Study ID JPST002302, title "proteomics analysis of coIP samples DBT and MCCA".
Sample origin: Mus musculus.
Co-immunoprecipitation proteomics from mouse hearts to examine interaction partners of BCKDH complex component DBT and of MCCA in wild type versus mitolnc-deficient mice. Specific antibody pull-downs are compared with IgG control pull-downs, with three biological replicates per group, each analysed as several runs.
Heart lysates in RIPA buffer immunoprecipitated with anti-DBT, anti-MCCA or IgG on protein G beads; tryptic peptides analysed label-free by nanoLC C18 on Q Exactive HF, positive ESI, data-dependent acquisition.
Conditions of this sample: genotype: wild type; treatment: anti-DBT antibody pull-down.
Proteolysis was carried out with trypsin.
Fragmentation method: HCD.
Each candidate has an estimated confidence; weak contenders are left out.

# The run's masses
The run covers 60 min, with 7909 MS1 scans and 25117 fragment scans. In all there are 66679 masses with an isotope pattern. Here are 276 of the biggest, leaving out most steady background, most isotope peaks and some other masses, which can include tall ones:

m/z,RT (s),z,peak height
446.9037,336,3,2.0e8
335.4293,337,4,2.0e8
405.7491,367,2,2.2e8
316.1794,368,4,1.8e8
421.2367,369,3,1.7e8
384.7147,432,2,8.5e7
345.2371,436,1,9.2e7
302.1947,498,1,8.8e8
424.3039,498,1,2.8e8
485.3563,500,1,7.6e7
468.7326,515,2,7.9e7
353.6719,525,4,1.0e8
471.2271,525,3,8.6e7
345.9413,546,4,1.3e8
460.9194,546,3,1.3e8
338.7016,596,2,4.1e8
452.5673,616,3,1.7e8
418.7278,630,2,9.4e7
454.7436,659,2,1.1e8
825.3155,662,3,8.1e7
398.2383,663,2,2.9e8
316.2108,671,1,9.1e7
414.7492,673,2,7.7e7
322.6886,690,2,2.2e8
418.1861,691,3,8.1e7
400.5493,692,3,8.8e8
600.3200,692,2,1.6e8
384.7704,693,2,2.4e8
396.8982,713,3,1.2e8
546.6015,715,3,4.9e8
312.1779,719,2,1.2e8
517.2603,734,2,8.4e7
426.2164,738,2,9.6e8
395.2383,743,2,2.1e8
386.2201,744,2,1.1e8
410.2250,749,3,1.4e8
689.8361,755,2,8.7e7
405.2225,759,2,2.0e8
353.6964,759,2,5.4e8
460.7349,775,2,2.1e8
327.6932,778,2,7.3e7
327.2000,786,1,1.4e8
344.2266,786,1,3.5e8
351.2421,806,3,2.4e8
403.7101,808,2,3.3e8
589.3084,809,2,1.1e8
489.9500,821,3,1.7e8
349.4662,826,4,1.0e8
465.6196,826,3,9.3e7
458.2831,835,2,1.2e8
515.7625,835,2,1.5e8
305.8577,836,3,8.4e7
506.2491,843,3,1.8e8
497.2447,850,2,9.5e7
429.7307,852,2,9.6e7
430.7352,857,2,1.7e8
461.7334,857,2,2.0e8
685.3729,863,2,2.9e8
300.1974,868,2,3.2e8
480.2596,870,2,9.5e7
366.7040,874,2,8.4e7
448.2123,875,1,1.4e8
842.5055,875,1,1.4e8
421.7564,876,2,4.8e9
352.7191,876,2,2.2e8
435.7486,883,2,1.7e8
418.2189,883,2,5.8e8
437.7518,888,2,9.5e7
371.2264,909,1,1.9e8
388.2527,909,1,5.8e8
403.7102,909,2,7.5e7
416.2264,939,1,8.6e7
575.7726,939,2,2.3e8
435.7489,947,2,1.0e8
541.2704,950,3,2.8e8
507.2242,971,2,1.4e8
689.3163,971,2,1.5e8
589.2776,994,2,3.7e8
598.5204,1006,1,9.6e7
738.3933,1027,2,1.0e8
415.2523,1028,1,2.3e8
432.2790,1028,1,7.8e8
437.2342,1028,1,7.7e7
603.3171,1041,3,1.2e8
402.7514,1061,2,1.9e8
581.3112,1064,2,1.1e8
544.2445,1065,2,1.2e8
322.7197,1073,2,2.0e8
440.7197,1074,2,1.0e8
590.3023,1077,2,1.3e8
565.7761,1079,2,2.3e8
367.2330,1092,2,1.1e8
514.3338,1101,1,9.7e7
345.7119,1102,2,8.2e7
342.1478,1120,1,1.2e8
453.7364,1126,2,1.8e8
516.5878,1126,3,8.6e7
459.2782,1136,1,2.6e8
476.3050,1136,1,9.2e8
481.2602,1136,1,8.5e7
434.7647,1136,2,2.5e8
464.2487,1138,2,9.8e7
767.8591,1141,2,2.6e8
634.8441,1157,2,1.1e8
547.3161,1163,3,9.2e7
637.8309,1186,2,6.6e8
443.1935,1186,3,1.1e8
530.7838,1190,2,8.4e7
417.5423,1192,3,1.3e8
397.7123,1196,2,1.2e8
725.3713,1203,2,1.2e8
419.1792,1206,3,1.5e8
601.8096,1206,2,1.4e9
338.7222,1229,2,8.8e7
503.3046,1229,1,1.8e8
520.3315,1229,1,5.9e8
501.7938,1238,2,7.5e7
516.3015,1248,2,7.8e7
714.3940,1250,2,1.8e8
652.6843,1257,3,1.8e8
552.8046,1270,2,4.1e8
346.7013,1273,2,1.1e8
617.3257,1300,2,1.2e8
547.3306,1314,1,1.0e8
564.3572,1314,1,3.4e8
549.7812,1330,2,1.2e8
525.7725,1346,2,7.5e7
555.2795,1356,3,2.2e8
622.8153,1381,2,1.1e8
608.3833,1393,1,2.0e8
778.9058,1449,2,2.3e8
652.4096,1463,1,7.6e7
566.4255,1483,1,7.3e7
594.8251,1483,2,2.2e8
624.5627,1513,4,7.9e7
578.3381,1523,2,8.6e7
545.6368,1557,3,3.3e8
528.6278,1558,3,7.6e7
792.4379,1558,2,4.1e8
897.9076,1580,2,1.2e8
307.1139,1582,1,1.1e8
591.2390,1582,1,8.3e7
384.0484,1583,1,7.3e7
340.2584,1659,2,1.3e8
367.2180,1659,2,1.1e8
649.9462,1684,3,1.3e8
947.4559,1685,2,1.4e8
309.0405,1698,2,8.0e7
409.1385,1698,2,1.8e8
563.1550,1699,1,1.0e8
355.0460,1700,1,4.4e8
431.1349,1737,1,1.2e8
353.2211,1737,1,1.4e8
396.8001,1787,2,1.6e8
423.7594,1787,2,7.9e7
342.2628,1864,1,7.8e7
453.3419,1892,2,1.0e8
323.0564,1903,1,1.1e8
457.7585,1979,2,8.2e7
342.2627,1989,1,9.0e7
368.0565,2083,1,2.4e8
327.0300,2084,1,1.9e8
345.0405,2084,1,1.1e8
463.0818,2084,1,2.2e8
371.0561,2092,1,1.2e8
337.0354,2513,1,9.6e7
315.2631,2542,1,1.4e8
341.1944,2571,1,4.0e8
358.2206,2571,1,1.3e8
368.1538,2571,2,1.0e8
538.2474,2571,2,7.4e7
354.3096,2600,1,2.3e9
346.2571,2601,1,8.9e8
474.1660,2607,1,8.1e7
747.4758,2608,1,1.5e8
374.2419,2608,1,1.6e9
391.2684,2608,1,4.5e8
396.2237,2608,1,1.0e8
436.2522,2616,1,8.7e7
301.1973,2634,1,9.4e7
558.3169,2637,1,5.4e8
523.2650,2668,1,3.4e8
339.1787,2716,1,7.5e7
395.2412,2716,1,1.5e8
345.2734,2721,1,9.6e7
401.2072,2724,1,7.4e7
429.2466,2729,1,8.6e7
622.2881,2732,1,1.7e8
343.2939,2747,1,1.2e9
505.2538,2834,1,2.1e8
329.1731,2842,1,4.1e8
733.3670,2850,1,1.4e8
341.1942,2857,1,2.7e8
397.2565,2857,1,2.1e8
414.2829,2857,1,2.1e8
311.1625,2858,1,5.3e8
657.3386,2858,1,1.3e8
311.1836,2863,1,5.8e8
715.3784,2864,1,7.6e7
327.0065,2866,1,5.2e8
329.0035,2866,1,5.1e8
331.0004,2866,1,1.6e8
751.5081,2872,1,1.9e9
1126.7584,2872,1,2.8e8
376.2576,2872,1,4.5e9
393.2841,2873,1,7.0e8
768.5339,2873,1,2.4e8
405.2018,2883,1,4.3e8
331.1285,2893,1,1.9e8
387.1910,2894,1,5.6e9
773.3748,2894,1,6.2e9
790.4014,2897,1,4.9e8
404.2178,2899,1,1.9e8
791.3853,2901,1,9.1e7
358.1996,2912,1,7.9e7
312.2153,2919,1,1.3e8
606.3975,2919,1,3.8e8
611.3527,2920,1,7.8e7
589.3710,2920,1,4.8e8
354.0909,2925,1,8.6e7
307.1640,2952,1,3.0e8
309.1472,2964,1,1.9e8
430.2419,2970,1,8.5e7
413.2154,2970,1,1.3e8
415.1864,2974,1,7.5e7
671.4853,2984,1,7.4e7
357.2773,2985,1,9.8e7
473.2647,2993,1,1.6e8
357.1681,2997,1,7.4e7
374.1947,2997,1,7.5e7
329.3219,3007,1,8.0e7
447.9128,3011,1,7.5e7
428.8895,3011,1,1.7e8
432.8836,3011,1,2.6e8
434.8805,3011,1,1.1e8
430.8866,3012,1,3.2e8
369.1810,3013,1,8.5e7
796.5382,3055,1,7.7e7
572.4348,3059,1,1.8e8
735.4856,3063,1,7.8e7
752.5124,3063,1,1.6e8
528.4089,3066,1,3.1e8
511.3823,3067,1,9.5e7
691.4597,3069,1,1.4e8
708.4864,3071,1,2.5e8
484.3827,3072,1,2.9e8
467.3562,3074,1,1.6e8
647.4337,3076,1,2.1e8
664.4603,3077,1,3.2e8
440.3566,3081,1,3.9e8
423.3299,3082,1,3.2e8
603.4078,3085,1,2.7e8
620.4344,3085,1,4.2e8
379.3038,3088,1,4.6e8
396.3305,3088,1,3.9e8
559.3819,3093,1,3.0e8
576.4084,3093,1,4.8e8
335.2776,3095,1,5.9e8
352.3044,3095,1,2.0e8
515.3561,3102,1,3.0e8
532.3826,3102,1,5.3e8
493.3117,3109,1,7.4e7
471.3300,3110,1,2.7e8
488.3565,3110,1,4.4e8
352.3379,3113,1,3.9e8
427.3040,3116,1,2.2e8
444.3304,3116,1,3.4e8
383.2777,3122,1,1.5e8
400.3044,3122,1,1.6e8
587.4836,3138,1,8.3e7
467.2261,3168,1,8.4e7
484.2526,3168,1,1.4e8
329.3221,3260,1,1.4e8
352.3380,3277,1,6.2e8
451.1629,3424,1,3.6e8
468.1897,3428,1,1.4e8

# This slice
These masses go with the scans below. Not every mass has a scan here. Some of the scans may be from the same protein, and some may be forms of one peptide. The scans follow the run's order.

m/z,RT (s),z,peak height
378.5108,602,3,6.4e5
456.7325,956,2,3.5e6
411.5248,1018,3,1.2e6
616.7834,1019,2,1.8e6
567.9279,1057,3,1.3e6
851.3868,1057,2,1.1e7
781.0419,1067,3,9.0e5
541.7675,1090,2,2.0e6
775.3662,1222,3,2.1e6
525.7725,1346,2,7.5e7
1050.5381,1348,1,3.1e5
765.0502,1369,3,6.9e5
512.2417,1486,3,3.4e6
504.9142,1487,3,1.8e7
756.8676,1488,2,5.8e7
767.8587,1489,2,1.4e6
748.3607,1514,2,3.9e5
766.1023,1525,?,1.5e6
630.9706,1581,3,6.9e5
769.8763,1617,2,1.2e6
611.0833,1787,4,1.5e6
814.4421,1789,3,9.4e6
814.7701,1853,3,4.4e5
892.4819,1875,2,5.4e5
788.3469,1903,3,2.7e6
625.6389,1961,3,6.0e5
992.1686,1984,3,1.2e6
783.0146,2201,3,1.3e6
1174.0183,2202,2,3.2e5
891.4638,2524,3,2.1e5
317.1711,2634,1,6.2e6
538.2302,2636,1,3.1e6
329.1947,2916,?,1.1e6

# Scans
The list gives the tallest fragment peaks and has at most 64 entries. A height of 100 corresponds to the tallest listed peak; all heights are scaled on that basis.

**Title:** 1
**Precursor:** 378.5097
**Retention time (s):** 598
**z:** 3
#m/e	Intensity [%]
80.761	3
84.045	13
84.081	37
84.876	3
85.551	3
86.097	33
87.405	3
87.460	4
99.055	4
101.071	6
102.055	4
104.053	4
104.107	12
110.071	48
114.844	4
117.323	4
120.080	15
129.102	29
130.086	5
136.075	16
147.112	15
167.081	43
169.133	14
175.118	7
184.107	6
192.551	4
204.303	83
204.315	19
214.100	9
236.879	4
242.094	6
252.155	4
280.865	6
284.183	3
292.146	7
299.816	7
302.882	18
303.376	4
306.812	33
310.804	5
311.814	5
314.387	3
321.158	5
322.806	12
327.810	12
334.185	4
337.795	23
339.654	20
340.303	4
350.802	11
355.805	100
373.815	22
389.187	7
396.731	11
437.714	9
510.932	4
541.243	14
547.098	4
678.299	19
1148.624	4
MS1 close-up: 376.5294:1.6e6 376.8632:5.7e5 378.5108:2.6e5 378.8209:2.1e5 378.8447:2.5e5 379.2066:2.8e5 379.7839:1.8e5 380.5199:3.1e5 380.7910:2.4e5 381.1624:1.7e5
Proposed sequence: QMPVHYGC(pam)K
Est. probability: 75%
Other candidates: something unlisted [25%]
Protein: 2-oxoisovalerate dehydrogenase subunit alpha, mitochondrial (Bckdha, P50136), if the peptide is right
Peaks accounted for:
imm Q-NH3	84.045
imm K-NH3	84.081
a1	101.071
imm M	104.053
imm H	110.071
y1-H2O	129.102
y1-NH3	130.086
imm Y	136.075
y1	147.112
b2-H2O	242.094
y7^3+	292.146
y2	321.158
internal PVH	334.185
y5^2+	339.654
y6^2+	389.187
y7^2+	437.714
y4	541.243
y5	678.299

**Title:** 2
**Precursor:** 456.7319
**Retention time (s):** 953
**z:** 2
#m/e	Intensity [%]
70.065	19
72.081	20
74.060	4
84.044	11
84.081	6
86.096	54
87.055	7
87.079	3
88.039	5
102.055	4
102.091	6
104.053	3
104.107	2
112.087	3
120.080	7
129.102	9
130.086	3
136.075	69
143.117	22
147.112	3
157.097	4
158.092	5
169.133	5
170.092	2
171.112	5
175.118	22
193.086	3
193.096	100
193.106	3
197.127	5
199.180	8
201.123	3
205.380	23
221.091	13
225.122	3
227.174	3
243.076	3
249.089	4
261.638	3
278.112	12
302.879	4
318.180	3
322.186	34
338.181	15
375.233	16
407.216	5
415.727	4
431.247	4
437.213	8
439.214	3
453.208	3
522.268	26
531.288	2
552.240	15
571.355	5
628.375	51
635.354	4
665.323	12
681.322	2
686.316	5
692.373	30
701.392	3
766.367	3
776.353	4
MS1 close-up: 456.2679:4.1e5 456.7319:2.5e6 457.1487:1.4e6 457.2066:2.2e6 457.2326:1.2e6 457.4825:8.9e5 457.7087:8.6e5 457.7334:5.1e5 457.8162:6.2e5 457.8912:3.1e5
Proposed sequence: GYGIM(ox)SIR
Est. probability: 98%
Protein: a variant or close relative of 2-oxoisovalerate dehydrogenase subunit alpha, mitochondrial (Bckdha, P50136)
Peaks accounted for:
imm L/I	86.096
imm M	104.053
imm R-NH3	112.087
imm Y	136.075
internal GI-CO	143.117
y1-NH3	158.092
internal GI	171.112
y1	175.118
a2	193.096
internal SI	201.123
b2	221.091
y4^2+	261.638
b3	278.112
y5^2+	318.180
y6-NH3^2+	338.181
y3	375.233
y4	522.268
y5-CH4SO	571.355
y6-CH4SO	628.375
y5	635.354
y6	692.373

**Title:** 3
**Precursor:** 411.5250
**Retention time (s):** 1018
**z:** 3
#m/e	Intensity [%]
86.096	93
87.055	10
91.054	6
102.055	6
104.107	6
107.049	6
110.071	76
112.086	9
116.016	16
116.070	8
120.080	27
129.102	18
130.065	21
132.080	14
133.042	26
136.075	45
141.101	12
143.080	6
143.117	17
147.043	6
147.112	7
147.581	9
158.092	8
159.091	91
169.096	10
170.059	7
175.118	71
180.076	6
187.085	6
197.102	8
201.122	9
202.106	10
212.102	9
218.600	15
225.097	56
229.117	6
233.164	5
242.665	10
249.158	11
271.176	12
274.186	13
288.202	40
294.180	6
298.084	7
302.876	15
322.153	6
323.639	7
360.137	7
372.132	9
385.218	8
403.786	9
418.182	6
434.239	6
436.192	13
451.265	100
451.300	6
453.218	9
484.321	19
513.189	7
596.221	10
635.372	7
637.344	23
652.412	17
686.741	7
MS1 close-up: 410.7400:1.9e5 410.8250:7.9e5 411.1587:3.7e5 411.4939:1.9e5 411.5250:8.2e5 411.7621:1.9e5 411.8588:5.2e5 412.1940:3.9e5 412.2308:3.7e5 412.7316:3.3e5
Proposed sequence: HSPNC(cam)WYLR
Est. probability: 99%
Protein: Small ribosomal subunit protein mS27 (Mrps27, Q8BK72)
Peaks accounted for:
imm L/I	86.096
imm N	87.055
imm H	110.071
imm R-NH3	112.086
imm C(cam)	133.042
imm Y	136.075
y1-NH3	158.092
imm W	159.091
y1	175.118
a2	197.102
internal PN	212.102
b4^2+	218.600
b2	225.097
y2-NH3	271.176
y2	288.202
b3	322.153
internal PNC(cam)	372.132
b4-H2O	418.182
y3-NH3	434.239
b4	436.192
y3	451.265
b5	596.221
y4	637.344

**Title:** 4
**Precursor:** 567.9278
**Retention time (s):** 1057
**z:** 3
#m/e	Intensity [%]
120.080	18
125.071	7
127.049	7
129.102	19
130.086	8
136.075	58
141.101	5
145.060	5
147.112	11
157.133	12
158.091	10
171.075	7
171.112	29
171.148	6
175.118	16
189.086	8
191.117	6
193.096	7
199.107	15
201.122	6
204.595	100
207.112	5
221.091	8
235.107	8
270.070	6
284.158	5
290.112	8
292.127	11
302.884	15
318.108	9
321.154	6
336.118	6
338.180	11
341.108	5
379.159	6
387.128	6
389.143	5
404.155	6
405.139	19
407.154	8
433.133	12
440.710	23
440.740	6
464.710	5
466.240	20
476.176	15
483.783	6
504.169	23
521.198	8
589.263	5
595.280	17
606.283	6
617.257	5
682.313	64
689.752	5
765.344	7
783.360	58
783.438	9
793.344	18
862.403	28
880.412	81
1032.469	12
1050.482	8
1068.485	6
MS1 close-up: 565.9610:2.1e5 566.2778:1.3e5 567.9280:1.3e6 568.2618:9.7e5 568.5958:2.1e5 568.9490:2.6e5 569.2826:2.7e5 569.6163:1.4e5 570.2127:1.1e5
Proposed sequence: NN(deam)GYAISTPTSEQYR
Est. probability: 98%
Protein: 2-oxoisovalerate dehydrogenase subunit alpha, mitochondrial (Bckdha, P50136)
Peaks accounted for:
imm Y	136.075
y1-NH3	158.091
internal ST-H2O	171.075
internal TP-CO	171.112
y1	175.118
internal ST	189.086
internal GY-CO	193.096
internal TP	199.107
internal IS	201.122
internal YA-CO	207.112
internal GY	221.091
internal YA	235.107
b3-NH3	270.070
internal QY	292.127
y2-NH3	321.154
internal N(deam)GY	336.118
y2	338.180
internal N(deam)GYA	407.154
b4-NH3	433.133
y7^2+	440.710
y3	466.240
b5-NH3	504.169
b5	521.198
y4	595.280
b6-NH3	617.257
y5	682.313
y6-H2O	765.344
y6	783.360
y7-H2O	862.403
y7	880.412
y9-H2O	1050.482
y9	1068.485

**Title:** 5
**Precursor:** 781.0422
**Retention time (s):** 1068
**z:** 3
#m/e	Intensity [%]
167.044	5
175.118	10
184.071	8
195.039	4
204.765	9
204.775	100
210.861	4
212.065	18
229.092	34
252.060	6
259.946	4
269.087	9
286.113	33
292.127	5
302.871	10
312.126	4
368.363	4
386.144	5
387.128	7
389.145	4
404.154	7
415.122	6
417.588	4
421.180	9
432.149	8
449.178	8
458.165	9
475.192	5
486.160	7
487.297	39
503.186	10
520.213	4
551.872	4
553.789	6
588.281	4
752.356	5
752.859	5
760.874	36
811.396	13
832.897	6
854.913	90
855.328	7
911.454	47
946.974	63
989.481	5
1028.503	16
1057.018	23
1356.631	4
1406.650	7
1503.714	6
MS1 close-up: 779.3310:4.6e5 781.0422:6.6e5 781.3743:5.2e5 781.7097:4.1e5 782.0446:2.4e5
Proposed sequence: NNGYAISTPTSEQYRGDGIAAR
Est. probability: 90%
Protein: 2-oxoisovalerate dehydrogenase subunit alpha, mitochondrial (Bckdha, P50136)
Peaks accounted for:
y1	175.118
b2-NH3	212.065
b2	229.092
b3-NH3	269.087
b3	286.113
internal QY	292.127
a4	421.180
b4-NH3	432.149
b4	449.178
y5	487.297
b5-NH3	503.186
b5	520.213
y10^2+	553.789
y14-NH3^2+	752.356
y14-NH3^2+ isotope	752.859
y14^2+	760.874
y15^2+	811.396
y16^2+	854.913
y17^2+	911.454
y18^2+	946.974
y19^2+	1028.503
y20^2+	1057.018
y13-NH3	1406.650
y14-NH3	1503.714

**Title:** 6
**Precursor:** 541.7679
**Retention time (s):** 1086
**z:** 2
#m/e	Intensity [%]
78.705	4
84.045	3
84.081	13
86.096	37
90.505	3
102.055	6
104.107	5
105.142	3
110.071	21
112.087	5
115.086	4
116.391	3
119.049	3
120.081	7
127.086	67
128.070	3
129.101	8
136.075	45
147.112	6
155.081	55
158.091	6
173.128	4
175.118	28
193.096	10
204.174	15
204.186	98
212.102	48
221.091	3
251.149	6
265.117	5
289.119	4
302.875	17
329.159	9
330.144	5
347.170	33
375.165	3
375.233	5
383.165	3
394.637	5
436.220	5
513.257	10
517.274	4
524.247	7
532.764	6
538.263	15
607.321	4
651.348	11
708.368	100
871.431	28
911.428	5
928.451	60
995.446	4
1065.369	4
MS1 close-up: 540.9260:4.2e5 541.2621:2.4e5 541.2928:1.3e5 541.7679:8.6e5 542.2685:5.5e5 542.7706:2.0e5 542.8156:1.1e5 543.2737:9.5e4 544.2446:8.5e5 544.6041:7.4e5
Proposed sequence: GPGYGIM(diox)SIR
Est. probability: 90%
Protein: a variant or close relative of 2-oxoisovalerate dehydrogenase subunit alpha, mitochondrial (Bckdha, P50136)
Peaks accounted for:
imm L/I	86.096
imm R-NH3	112.087
a2	127.086
imm Y	136.075
b2	155.081
y1-NH3	158.091
y1	175.118
internal GY-CO	193.096
b3	212.102
internal GY	221.091
a4	347.170
b4	375.165
y3	375.233
y7^2+	436.220
y9^2+	513.257
p-H2O^2+	532.764
y4	538.263
y5	651.348
y6	708.368
y7	871.431
y8-NH3	911.428
y8	928.451

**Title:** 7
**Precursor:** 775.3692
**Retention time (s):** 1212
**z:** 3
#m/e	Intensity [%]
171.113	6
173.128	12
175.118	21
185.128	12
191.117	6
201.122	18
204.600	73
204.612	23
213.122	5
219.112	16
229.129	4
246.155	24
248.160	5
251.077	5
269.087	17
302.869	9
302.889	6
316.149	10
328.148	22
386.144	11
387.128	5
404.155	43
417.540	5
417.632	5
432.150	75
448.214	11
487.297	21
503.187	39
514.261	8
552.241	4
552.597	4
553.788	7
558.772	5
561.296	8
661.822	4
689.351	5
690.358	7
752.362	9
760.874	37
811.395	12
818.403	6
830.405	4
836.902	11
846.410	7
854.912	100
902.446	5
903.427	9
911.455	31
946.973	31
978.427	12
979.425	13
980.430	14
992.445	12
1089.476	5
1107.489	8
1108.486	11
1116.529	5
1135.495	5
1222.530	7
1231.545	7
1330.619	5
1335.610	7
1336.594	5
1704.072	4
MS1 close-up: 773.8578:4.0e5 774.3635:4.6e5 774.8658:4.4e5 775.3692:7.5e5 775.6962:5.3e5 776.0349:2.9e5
Proposed sequence: N(-nh3)NGYAISTPTSEQYRGDGIAAR
Est. probability: 35%
Other candidates: NN(-nh3)GYAISTPTSEQYRGDGIAAR [35%]; something unlisted [30%]
Positional isomers that this scan does not fully resolve.
Protein: 2-oxoisovalerate dehydrogenase subunit alpha, mitochondrial (Bckdha, P50136), if the peptide is right
Peaks accounted for (first sequence):
internal GI	171.113
internal IS-CO	173.128
y1	175.118
internal AI	185.128
internal IS	201.122
y2-NH3	229.129
y2	246.155
b3-H2O	251.077
b3	269.087
a4	404.155
b4	432.150
y5	487.297
b5	503.187
y10^2+	553.788
y12^2+	661.822
y14-NH3^2+	752.362
y14^2+	760.874
y15^2+	811.395
y16^2+	854.912
y17-H2O^2+	902.446
y17^2+	911.455
y18^2+	946.973
b11	1089.476

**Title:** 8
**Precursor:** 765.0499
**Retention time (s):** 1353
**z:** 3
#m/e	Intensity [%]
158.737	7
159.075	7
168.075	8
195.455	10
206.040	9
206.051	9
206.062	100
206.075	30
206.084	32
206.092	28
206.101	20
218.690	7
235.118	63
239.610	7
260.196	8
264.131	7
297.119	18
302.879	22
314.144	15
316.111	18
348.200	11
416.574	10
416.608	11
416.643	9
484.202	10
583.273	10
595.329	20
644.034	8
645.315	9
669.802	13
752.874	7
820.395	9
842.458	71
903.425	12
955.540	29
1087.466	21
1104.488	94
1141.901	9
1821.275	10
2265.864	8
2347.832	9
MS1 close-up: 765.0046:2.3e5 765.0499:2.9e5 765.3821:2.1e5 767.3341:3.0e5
Proposed sequence: QGQIINPSEDPHLPQEEVLK with a sodium ion in place of a proton (+21.982 Da); the site is not settled
Est. probability: 40%
Other candidates: something unlisted [60%]
Protein: 2-oxoisovalerate dehydrogenase subunit alpha, mitochondrial (Bckdha, P50136), if the peptide is right
Peaks accounted for:
b2-H2O	168.075
y2	260.196
b3-NH3	297.119
b3	314.144
internal PHL	348.200
internal PQEE	484.202
internal PQEEV	583.273
y10^2+	595.329
b12^2+	669.802
y14^2+	820.395
y7	842.458
b16^2+	903.425
y8	955.540
b10-NH3	1087.466
b10	1104.488

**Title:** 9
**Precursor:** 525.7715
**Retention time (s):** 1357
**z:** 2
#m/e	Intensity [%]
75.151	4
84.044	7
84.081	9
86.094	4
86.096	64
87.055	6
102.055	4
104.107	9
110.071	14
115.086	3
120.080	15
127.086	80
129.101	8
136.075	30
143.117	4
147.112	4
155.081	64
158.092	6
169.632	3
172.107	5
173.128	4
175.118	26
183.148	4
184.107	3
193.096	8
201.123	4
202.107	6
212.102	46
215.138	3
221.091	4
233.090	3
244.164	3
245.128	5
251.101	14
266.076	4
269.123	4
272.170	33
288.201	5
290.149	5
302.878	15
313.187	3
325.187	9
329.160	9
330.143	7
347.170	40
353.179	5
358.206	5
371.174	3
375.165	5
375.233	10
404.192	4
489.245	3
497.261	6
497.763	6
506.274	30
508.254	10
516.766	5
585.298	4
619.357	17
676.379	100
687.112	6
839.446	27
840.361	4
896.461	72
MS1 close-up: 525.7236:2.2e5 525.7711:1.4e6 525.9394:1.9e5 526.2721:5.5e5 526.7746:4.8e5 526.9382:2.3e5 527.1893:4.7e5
Compared with scan 6, the neutral mass is about 31.99 Da lighter. Shared peaks include that scan's b2, b3, b4, y1 and y3. Shifted by that mass: that scan's y4 to 506.274, y5 to 619.357, y6 to 676.379, y7 to 839.446, y8 to 896.461.
Proposed sequence: GPGYGIMSIR
Est. probability: 99%
Protein: a variant or close relative of 2-oxoisovalerate dehydrogenase subunit alpha, mitochondrial (Bckdha, P50136)
Peaks accounted for:
imm L/I	86.096
a2	127.086
imm Y	136.075
b2	155.081
y1-NH3	158.092
internal SI-CO	173.128
y1	175.118
a3	184.107
internal GY-CO	193.096
internal SI	201.123
b3	212.102
internal GY	221.091
y2	288.201
a4	347.170
y3-NH3	358.206
b4	375.165
y3	375.233
y4-NH3	489.245
y9^2+	497.261
y9^2+ isotope	497.763
y4	506.274
p-H2O^2+	516.766
y5	619.357
y6	676.379
y7	839.446
y8	896.461

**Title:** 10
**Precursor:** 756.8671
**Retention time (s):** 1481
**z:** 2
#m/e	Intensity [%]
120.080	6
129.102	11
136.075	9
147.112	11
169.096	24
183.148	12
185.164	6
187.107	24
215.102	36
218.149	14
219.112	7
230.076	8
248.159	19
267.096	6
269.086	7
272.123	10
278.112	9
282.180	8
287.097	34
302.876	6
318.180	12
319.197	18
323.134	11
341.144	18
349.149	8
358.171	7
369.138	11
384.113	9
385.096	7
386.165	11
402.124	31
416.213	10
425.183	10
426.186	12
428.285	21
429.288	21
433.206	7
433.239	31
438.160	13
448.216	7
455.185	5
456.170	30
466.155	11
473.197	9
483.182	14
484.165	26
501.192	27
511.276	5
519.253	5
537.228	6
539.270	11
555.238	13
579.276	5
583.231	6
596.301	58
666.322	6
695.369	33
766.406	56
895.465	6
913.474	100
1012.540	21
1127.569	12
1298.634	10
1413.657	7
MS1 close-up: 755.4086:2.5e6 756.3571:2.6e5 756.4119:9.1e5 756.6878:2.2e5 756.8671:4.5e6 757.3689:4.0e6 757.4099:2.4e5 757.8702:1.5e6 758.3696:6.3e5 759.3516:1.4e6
Proposed sequence: VDGNDVFAVYNATK
Est. probability: 99%
Protein: 2-oxoisovalerate dehydrogenase subunit alpha, mitochondrial (Bckdha, P50136)
Peaks accounted for:
imm F	120.080
y1-H2O	129.102
imm Y	136.075
y1	147.112
a2	187.107
b2	215.102
internal FA	219.112
internal ND	230.076
y2	248.159
b3	272.123
internal YN	278.112
internal DGN	287.097
internal VFA	318.180
y3	319.197
internal YNA	349.149
a4	358.171
b4-NH3	369.138
b4	386.165
internal DGND	402.124
y4-NH3	416.213
internal DVFA	433.206
y4	433.239
internal AVYN	448.216
a5	473.197
b5-H2O	483.182
b5-NH3	484.165
b5	501.192
y5-NH3	579.276
b6-NH3	583.231
y5	596.301
y6	695.369
y7	766.406
y8-H2O	895.465
y8	913.474
y9	1012.540
y10	1127.569
y12	1298.634
y13	1413.657

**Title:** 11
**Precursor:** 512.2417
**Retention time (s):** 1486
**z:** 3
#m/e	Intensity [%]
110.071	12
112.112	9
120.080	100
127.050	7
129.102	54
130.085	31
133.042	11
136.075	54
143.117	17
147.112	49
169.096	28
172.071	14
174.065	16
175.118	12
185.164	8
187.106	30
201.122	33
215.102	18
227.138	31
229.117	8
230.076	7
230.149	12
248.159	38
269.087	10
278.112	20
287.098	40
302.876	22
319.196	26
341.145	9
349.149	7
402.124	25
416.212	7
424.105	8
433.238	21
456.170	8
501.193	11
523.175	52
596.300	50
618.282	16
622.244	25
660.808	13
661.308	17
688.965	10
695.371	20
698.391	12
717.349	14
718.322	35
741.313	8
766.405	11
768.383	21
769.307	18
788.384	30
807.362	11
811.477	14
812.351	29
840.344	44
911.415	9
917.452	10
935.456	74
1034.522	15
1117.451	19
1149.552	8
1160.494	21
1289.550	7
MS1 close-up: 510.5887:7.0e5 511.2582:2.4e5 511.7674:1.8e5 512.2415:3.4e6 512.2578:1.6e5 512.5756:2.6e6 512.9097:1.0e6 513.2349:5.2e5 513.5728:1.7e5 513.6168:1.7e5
Compared with scan 10, the neutral mass is about 21.98 Da heavier. Shared peaks include scan 10's b2, y1, y2, y3, y4, y5, y6 and y7. Shifted by that mass: scan 10's b5 to 523.175, y10 to 1149.552.
Proposed sequence: VDGNDVFAVYNATK + a sodium ion in place of a proton (+21.982 Da) (site open)
Est. probability: 90%
Protein: 2-oxoisovalerate dehydrogenase subunit alpha, mitochondrial (Bckdha, P50136)
Peaks accounted for:
imm F	120.080
y1-H2O	129.102
y1-NH3	130.085
imm Y	136.075
y1	147.112
internal GN	172.071
a2	187.106
b2	215.102
y2-H2O	230.149
y2	248.159
internal YN	278.112
internal DGN	287.098
y3	319.196
internal YNA	349.149
y4-NH3	416.212
internal DGND(na)	424.105
y4	433.238
b5	523.175
y5	596.300
b6	622.244
y12^2+	660.808
y12^2+ isotope	661.308
y6	695.371
y13^2+	718.322
a7	741.313
y7	766.405
b7	769.307
a8	812.351
b8	840.344
y10	1149.552

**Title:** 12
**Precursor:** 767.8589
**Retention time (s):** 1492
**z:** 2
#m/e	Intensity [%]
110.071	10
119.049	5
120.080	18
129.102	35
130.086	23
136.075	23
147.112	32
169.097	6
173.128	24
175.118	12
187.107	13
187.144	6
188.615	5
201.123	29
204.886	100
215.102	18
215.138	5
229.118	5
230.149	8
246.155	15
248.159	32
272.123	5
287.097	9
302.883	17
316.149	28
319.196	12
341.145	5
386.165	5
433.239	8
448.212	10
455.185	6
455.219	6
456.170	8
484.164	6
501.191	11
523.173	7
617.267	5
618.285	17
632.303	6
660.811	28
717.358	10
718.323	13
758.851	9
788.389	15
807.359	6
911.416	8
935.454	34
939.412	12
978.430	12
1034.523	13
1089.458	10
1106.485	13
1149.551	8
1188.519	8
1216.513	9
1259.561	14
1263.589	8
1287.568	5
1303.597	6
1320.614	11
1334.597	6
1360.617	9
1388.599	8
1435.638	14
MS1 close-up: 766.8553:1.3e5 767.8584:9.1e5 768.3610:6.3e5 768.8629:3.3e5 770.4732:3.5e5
The same neutral mass and time as scan 11, whose b2, b5, y2, y3, y4, y10, y12^2+ and y13^2+ recur. So it is probably the same peptide, although on its own this scan gives no match.
Proposed sequence: no reliable match

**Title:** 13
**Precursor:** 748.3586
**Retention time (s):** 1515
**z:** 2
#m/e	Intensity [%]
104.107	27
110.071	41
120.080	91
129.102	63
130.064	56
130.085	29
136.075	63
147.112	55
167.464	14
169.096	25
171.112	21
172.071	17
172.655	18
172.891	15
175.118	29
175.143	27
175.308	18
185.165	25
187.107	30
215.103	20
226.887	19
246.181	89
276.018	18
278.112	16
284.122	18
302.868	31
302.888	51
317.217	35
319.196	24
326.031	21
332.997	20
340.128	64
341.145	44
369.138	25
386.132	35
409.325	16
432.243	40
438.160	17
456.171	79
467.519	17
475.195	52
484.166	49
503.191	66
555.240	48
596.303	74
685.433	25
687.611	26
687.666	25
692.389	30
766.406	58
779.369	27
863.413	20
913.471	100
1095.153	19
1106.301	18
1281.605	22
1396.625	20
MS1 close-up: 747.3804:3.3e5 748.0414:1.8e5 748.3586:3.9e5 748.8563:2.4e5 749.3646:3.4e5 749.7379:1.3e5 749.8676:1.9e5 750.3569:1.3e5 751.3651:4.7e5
Against scan 10, the neutral mass is about 17.02 Da lighter. Recurring here: that scan's b2, y1, y3, y5, y7 and y8. Shifted by that mass: that scan's b5 to 484.166, y12 to 1281.605, y13 to 1396.625.
Proposed sequence: VDGN(-nh3)DVFAVYNATK
Est. probability: 70%
Other candidates: something unlisted [30%]
Protein: 2-oxoisovalerate dehydrogenase subunit alpha, mitochondrial (Bckdha, P50136), if the peptide is right
Peaks accounted for:
imm F	120.080
y1-H2O	129.102
y1-NH3	130.085
imm Y	136.075
y1	147.112
a2	187.107
b2	215.103
y3	319.196
a4	341.145
b4	369.138
a5	456.171
b5	484.166
y5	596.303
y7	766.406
y8	913.471
y12	1281.605
y13	1396.625

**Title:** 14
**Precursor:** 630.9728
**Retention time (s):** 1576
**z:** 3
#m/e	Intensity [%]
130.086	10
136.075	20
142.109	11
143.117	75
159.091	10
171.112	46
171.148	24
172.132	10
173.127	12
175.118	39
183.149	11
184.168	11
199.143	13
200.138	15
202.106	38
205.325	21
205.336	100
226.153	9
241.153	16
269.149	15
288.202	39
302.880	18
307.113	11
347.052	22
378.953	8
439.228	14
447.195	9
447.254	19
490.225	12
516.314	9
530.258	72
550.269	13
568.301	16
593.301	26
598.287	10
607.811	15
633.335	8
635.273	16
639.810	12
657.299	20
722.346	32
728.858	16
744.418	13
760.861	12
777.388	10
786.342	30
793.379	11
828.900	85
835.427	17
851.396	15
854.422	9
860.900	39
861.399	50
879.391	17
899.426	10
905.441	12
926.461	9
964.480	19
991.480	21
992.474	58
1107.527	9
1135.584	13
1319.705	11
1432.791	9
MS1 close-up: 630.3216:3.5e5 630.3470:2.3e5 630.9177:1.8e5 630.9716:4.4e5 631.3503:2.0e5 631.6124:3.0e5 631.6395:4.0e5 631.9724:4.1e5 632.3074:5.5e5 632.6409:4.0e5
Proposed sequence: AVAENQPFLIEAM(ox)TYR, carrying a sodium ion in place of a proton (+21.982 Da) at an undetermined site
Est. probability: 90%
Protein: 2-oxoisovalerate dehydrogenase subunit alpha, mitochondrial (Bckdha, P50136)
Peaks accounted for:
imm Y	136.075
a2	143.117
b2	171.112
y1	175.118
y3	439.228
y5-CH4SO	593.301
b6	635.273
y5	657.299
y6-CH4SO	722.346
y6	786.342
y14-CH4SO^2+	828.900
y7-CH4SO	835.427
a8	851.396
y14^2+	860.900
y14^2+ isotope	861.399
b8	879.391
y7	899.426
a9	964.480
b9	992.474

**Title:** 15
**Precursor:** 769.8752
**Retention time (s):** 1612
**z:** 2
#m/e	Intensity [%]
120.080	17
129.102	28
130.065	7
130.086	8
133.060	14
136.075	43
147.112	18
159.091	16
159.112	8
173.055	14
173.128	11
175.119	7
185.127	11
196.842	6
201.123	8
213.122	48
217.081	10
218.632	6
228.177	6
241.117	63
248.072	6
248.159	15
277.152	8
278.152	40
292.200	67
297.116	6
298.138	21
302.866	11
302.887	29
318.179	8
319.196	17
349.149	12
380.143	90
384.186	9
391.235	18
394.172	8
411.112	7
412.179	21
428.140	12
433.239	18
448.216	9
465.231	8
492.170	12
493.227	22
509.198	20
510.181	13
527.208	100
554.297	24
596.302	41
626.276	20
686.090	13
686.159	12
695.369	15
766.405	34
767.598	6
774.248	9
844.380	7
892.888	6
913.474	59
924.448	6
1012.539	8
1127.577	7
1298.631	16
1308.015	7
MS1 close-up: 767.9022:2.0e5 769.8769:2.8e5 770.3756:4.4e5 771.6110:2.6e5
Against scan 10, this peptide measures about 26.02 Da heavier. The peaks in common include scan 10's y4, y5, y6, y7, y8, y9, y10 and y12. Shifted by that mass: that scan's b2 to 241.117, b3 to 298.138, b4 to 412.179, b5 to 527.208.
Proposed sequence: (+26)-VDGNDVFAVYNATK
Est. probability: 75%
Other candidates: something unlisted [25%]
Protein: 2-oxoisovalerate dehydrogenase subunit alpha, mitochondrial (Bckdha, P50136), if the peptide is right
Peaks accounted for:
imm F	120.080
y1-H2O	129.102
y1-NH3	130.086
imm Y	136.075
y1	147.112
internal DG	173.055
a2	213.122
b2	241.117
y2	248.159
b3	298.138
internal VFA	318.179
y3	319.196
internal YNA	349.149
a4	384.186
b4-H2O	394.172
b4	412.179
y4	433.239
internal AVYN	448.216
b5-H2O	509.198
b5-NH3	510.181
b5	527.208
y5	596.302
b6	626.276
y6	695.369
y7	766.405
b8	844.380
y8	913.474
y9	1012.539
y10	1127.577
y12	1298.631

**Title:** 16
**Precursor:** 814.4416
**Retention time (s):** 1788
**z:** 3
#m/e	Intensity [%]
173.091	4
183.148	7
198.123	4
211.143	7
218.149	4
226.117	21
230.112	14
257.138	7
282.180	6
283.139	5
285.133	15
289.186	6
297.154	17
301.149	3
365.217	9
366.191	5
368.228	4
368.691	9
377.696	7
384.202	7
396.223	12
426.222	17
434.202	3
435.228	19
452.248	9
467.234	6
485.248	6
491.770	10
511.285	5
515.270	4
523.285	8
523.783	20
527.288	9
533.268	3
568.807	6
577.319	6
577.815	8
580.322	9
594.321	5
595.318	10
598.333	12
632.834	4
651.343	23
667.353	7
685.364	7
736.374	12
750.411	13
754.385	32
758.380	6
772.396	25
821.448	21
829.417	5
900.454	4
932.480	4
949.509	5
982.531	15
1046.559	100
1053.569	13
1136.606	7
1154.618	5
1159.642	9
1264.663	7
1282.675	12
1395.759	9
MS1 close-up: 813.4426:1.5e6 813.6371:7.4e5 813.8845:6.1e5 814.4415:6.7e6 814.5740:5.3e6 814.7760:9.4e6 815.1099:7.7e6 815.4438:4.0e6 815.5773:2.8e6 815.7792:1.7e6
Proposed sequence: HFVTISSPLATQIPQAVGAAYAAK
Est. probability: 99%
Protein: 2-oxoisovalerate dehydrogenase subunit alpha, mitochondrial (Bckdha, P50136)
Peaks accounted for:
internal AT	173.091
internal PL-CO	183.148
internal PQ-CO	198.123
internal PL	211.143
y2	218.149
internal PQ	226.117
internal TQ	230.112
a2	257.138
internal PLA	282.180
internal ATQ-H2O	283.139
b2	285.133
y3	289.186
internal PQA	297.154
internal ATQ	301.149
b3-H2O	366.191
b7-H2O^2+	377.696
b3	384.202
internal PQAV	396.223
b8-H2O^2+	426.222
b8^2+	435.228
y4	452.248
b4-H2O	467.234
b4	485.248
b9^2+	491.770
internal PLATQ	511.285
y11-NH3^2+	515.270
y5	523.285
y11^2+	523.783
b10^2+	527.288
b11-H2O^2+	568.807
b11^2+	577.815
y12^2+	580.322
y6	594.321
b5	598.333
b12-H2O^2+	632.834
y7	651.343
b6-H2O	667.353
b6	685.364
y8	750.411
b7-H2O	754.385
b7	772.396
y9	821.448
y10-NH3	932.480
y10	949.509
b9	982.531
y11	1046.559
b10	1053.569
b11-H2O	1136.606
b11	1154.618
y12	1159.642
b12-H2O	1264.663
b12	1282.675
b13	1395.759

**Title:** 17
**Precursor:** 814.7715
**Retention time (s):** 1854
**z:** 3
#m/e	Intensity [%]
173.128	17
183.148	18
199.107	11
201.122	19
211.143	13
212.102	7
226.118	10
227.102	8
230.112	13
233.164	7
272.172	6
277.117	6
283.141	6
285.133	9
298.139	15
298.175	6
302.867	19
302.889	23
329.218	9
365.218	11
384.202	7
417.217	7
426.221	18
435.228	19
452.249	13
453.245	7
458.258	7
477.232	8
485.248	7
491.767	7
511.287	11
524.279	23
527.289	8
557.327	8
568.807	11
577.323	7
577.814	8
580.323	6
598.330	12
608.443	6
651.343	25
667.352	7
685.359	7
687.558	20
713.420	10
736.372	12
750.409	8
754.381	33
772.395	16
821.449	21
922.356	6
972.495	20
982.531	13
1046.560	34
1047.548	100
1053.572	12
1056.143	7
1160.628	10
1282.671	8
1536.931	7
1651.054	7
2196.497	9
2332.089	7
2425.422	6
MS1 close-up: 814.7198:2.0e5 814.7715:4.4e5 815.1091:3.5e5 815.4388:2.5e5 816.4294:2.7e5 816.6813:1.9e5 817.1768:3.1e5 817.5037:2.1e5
Relative to scan 16, this peptide measures about 0.99 Da heavier. Shared peaks include scan 16's b10, b10^2+, b11^2+, b12, y4, y7, y8 and y9. Moved by the same mass, divided by the ion's charge: that scan's y11 to 1047.548, y11^2+ to 524.279, y12 to 1160.628.
Proposed sequence: HFVTISSPLATQIPQ(deam)AVGAAYAAK
Est. probability: 98%
Protein: 2-oxoisovalerate dehydrogenase subunit alpha, mitochondrial (Bckdha, P50136)
Peaks accounted for:
internal PL-CO	183.148
internal PQ(deam)-CO	199.107
y2-NH3	201.122
internal PL	211.143
internal TQ-H2O	212.102
internal PQ(deam)	227.102
internal TQ	230.112
b2	285.133
internal PQ(deam)A	298.139
internal SPL	298.175
b3	384.202
b8-H2O^2+	426.221
b8^2+	435.228
y4	452.249
b4	485.248
b9^2+	491.767
internal PLATQ	511.287
y11^2+	524.279
b10^2+	527.289
b11-H2O^2+	568.807
b11^2+	577.814
b5-H2O	580.323
b5	598.330
y7	651.343
b6-H2O	667.352
b6	685.359
y8	750.409
b7-H2O	754.381
b7	772.395
y9	821.449
b9	982.531
y11	1047.548
b10	1053.572
y12	1160.628
b12	1282.671

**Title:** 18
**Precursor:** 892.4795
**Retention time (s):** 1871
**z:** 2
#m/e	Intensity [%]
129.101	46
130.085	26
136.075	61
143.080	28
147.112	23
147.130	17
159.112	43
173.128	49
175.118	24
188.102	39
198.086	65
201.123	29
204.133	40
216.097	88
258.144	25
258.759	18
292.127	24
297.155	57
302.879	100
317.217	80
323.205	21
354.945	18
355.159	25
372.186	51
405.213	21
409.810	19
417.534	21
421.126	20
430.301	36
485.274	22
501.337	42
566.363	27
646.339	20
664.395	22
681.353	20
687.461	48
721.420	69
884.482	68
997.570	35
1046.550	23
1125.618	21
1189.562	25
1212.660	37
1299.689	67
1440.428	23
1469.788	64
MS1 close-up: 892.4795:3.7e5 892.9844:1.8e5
Proposed sequence: NTVGLSSQLYGYALLGK
Est. probability: 99%
Protein: Small ribosomal subunit protein mS27 (Mrps27, Q8BK72)
Peaks accounted for:
y1-H2O	129.101
y1-NH3	130.085
imm Y	136.075
y1	147.112
internal TV-CO	173.128
a2	188.102
b2-H2O	198.086
internal TV	201.123
y2	204.133
b2	216.097
internal TVG	258.144
internal GYA	292.127
b3-H2O	297.155
y3	317.217
b4-NH3	355.159
b4	372.186
internal QLY	405.213
y4	430.301
b5	485.274
y5	501.337
y6	664.395
y7	721.420
y8	884.482
y9	997.570
y10	1125.618
y11	1212.660
y12	1299.689
y14	1469.788

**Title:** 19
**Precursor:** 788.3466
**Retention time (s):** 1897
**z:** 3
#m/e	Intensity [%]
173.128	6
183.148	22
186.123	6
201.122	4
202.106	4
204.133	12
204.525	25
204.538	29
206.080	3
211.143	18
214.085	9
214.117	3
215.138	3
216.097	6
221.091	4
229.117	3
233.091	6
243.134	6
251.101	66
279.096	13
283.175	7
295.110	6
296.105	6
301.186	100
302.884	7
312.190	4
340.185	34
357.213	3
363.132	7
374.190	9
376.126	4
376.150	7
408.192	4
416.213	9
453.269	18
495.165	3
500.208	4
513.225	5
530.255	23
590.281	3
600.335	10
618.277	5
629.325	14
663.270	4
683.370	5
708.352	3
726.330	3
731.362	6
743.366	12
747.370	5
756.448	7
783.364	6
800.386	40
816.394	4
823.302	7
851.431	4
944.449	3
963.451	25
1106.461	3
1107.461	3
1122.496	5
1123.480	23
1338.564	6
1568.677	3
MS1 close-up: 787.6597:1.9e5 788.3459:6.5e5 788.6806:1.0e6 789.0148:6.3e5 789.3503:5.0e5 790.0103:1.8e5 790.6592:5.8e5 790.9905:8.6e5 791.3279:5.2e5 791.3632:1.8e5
Proposed sequence: DYPLELFM(ox)SQC(cam)YGNVNDPGK
Est. probability: 99%
Protein: 2-oxoisovalerate dehydrogenase subunit alpha, mitochondrial (Bckdha, P50136)
Peaks accounted for:
internal PL-CO	183.148
y2-H2O	186.123
y2	204.133
internal PL	211.143
internal NV	214.117
internal LE-CO	215.138
internal SQ	216.097
internal YG	221.091
internal LE	243.134
a2	251.101
b2	279.096
y3-H2O	283.175
internal FM(ox)	295.110
y3	301.186
internal PLE	340.185
internal M(ox)SQ	363.132
internal SQC(cam)	376.126
b3	376.150
internal LFM(ox)	408.192
y4	416.213
internal PLEL	453.269
internal C(cam)YGN	495.165
y5-NH3	513.225
y5	530.255
a5	590.281
internal PLELF	600.335
b5	618.277
y6	629.325
b6	731.362
y7	743.366
internal PLELFM(ox)	747.370
y8-NH3	783.364
y8	800.386
y9	963.451
y10-NH3	1106.461
y10-NH3 isotope	1107.461
y10	1123.480
y12	1338.564
y14-CH4SO	1568.677

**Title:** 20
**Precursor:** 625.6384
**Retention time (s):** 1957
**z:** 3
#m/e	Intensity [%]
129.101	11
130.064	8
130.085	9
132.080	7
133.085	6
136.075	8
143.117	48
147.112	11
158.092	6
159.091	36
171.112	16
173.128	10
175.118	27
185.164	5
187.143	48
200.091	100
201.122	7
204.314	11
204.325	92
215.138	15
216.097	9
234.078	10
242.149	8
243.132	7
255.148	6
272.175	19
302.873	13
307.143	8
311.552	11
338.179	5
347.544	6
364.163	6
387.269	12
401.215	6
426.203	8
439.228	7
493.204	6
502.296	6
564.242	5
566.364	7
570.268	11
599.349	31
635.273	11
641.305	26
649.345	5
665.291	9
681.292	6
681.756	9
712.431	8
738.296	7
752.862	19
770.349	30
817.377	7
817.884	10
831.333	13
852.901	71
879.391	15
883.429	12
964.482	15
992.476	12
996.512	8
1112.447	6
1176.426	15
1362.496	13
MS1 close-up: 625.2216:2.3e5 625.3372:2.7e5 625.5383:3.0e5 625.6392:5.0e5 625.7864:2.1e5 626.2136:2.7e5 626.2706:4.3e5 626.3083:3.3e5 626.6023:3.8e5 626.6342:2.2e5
Compared with scan 14, the neutral mass is about 16.00 Da lighter. Recurring here: scan 14's b2, b6, b8, b9, y1 and y3. Shifted by that mass, divided by the ion's charge: that scan's y5 to 641.305, y6 to 770.349, y7 to 883.429, y14^2+ to 852.901.
Proposed sequence: AVAENQPFLIEAMTYR with a sodium ion in place of a proton (+21.982 Da); the site is not settled
Est. probability: 90%
Protein: 2-oxoisovalerate dehydrogenase subunit alpha, mitochondrial (Bckdha, P50136)
Peaks accounted for:
imm Y	136.075
a2	143.117
y1-NH3	158.092
b2	171.112
y1	175.118
b3	242.149
y2	338.179
y3	439.228
y4	570.268
b6	635.273
y5	641.305
y6	770.349
y13^2+	817.377
y13^2+ isotope	817.884
y14^2+	852.901
b8	879.391
y7	883.429
a9	964.482
b9	992.476
y8	996.512

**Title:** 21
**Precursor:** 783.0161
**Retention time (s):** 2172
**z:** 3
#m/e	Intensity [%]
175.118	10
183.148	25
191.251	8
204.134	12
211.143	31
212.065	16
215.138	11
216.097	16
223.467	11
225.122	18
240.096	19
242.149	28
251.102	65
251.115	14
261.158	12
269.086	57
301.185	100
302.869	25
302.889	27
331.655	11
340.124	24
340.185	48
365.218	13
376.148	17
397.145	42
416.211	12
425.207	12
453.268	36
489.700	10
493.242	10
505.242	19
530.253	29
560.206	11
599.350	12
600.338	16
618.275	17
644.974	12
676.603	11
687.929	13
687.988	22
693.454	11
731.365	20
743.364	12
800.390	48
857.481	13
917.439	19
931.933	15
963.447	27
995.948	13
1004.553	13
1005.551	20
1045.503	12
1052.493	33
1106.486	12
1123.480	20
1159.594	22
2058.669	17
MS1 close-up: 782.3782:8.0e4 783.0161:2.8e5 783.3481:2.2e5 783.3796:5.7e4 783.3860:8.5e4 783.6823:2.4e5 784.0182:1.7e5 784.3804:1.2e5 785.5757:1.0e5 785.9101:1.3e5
Against scan 19, this peptide measures about 15.99 Da lighter. The peaks in common include that scan's y2, y3, y4, y5, y7, y8, y9 and y10.
Proposed sequence: DYPLELFMSQC(cam)YGNVNDPGK
Est. probability: 99%
Protein: 2-oxoisovalerate dehydrogenase subunit alpha, mitochondrial (Bckdha, P50136)
Peaks accounted for:
y2	204.134
a2	251.102
y3	301.185
internal PLE	340.185
b3	376.148
y4	416.211
internal PLEL	453.268
y5	530.253
internal PLELF	600.338
b5	618.275
b6	731.365
y7	743.364
y8	800.390
y9	963.447
y10	1123.480

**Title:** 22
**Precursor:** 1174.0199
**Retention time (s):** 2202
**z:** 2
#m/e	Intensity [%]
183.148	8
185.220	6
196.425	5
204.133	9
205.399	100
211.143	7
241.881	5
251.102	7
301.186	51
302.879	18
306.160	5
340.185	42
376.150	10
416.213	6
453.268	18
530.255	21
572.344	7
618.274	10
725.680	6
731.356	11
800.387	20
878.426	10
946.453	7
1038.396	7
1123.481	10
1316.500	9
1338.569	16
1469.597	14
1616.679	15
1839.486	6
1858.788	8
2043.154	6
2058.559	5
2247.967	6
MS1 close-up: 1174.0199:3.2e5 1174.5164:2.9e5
The same neutral mass as scan 21, in a different charge state. The peaks in common include that scan's b5, b6, y2, y3, y4, y5, y8 and y10.
Proposed sequence: DYPLELFMSQC(cam)YGNVNDPGK
Est. probability: 99%
Protein: 2-oxoisovalerate dehydrogenase subunit alpha, mitochondrial (Bckdha, P50136)
Peaks accounted for:
internal PL-CO	183.148
y2	204.133
internal PL	211.143
a2	251.102
y3	301.186
internal PLE	340.185
b3	376.150
y4	416.213
internal PLEL	453.268
y5	530.255
b5	618.274
b6	731.356
y8	800.387
b7	878.426
y10	1123.481
y12	1338.569
y13	1469.597
y14	1616.679
y16	1858.788

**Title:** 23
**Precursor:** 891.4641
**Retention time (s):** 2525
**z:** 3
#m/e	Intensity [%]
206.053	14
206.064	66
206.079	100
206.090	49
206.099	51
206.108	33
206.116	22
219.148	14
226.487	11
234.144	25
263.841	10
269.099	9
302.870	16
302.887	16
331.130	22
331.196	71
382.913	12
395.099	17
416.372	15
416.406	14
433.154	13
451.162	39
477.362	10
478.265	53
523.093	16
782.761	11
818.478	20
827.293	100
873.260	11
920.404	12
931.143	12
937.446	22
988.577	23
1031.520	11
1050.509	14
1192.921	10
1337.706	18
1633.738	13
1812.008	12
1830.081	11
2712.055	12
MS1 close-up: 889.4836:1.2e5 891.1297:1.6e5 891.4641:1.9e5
Proposed sequence: VFNSTM(ox)QLIGQVDSFGLNLLFPSK isolated at M+1
Est. probability: 90%
Protein: E3 ubiquitin-protein ligase NHLRC1 (Nhlrc1, Q8BR37)
Peaks accounted for:
a2	219.148
y2	234.144
y3	331.196
y4	478.265
y7	818.478
b8-NH3	920.404
b8	937.446
y9	988.577
b9	1050.509
y12	1337.706

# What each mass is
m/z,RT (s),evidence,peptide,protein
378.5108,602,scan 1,QMPVHYGC(pam)K (uncertain),"Bckdha, if the peptide is right"
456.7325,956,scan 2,GYGIM(ox)SIR,a variant or close relative of Bckdha
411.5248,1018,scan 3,HSPNC(cam)WYLR,Mrps27
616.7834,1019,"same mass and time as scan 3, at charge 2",HSPNC(cam)WYLR,Mrps27
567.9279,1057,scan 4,NN(deam)GYAISTPTSEQYR,Bckdha
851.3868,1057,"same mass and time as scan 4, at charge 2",NN(deam)GYAISTPTSEQYR,Bckdha
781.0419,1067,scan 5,NNGYAISTPTSEQYRGDGIAAR,Bckdha
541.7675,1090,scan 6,GPGYGIM(diox)SIR,a variant or close relative of Bckdha
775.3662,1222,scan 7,N(-nh3)NGYAISTPTSEQYRGDGIAAR (only a guess),"Bckdha, if the peptide is right"
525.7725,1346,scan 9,GPGYGIMSIR,a variant or close relative of Bckdha
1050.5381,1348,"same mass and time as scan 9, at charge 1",GPGYGIMSIR,a variant or close relative of Bckdha
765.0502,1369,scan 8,QGQIINPSEDPHLPQEEVLK with a sodium ion in place of a proton (+21.982 Da) (unlocalised) (only a guess),"Bckdha, if the peptide is right"
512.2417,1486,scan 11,VDGNDVFAVYNATK with a sodium ion in place of a proton (+21.982 Da) (unlocalised),Bckdha
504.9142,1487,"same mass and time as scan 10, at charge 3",VDGNDVFAVYNATK,Bckdha
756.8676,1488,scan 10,VDGNDVFAVYNATK,Bckdha
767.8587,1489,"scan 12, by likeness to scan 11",VDGNDVFAVYNATK with a sodium ion in place of a proton (+21.982 Da); the site is not settled,Bckdha
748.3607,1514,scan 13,VDGN(-nh3)DVFAVYNATK (uncertain),"Bckdha, if the peptide is right"
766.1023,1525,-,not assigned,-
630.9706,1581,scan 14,AVAENQPFLIEAM(ox)TYR with a sodium ion in place of a proton (+21.982 Da); the site is not settled,Bckdha
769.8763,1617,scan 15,(+26)-VDGNDVFAVYNATK (uncertain),"Bckdha, if the peptide is right"
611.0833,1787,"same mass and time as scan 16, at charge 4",HFVTISSPLATQIPQAVGAAYAAK,Bckdha
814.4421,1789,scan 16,HFVTISSPLATQIPQAVGAAYAAK,Bckdha
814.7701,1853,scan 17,HFVTISSPLATQIPQ(deam)AVGAAYAAK,Bckdha
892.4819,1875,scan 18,NTVGLSSQLYGYALLGK,Mrps27
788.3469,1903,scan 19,DYPLELFM(ox)SQC(cam)YGNVNDPGK,Bckdha
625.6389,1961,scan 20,"AVAENQPFLIEAMTYR and a sodium ion in place of a proton (+21.982 Da), position not fixed by the fragments",Bckdha
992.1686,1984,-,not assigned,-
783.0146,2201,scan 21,DYPLELFMSQC(cam)YGNVNDPGK,Bckdha
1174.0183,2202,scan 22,DYPLELFMSQC(cam)YGNVNDPGK,Bckdha
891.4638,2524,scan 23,VFNSTM(ox)QLIGQVDSFGLNLLFPSK isolated at M+1,Nhlrc1
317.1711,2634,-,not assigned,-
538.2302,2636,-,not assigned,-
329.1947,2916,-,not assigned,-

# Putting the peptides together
- Scans 2, 4, 5, 6, 9, 10, 11, 14, 16, 17, 19, 20, 21 and 22: 8 peptides of 2-oxoisovalerate dehydrogenase subunit alpha, mitochondrial (Bckdha, P50136) or of its close relatives. Scans 1, 7, 8, 13 and 15 may belong here too.
- Scans 3 and 18: 2 peptides of Small ribosomal subunit protein mS27 (Mrps27, Q8BK72). These scans cover residues 97-105 and 217-233 of its 415 residues.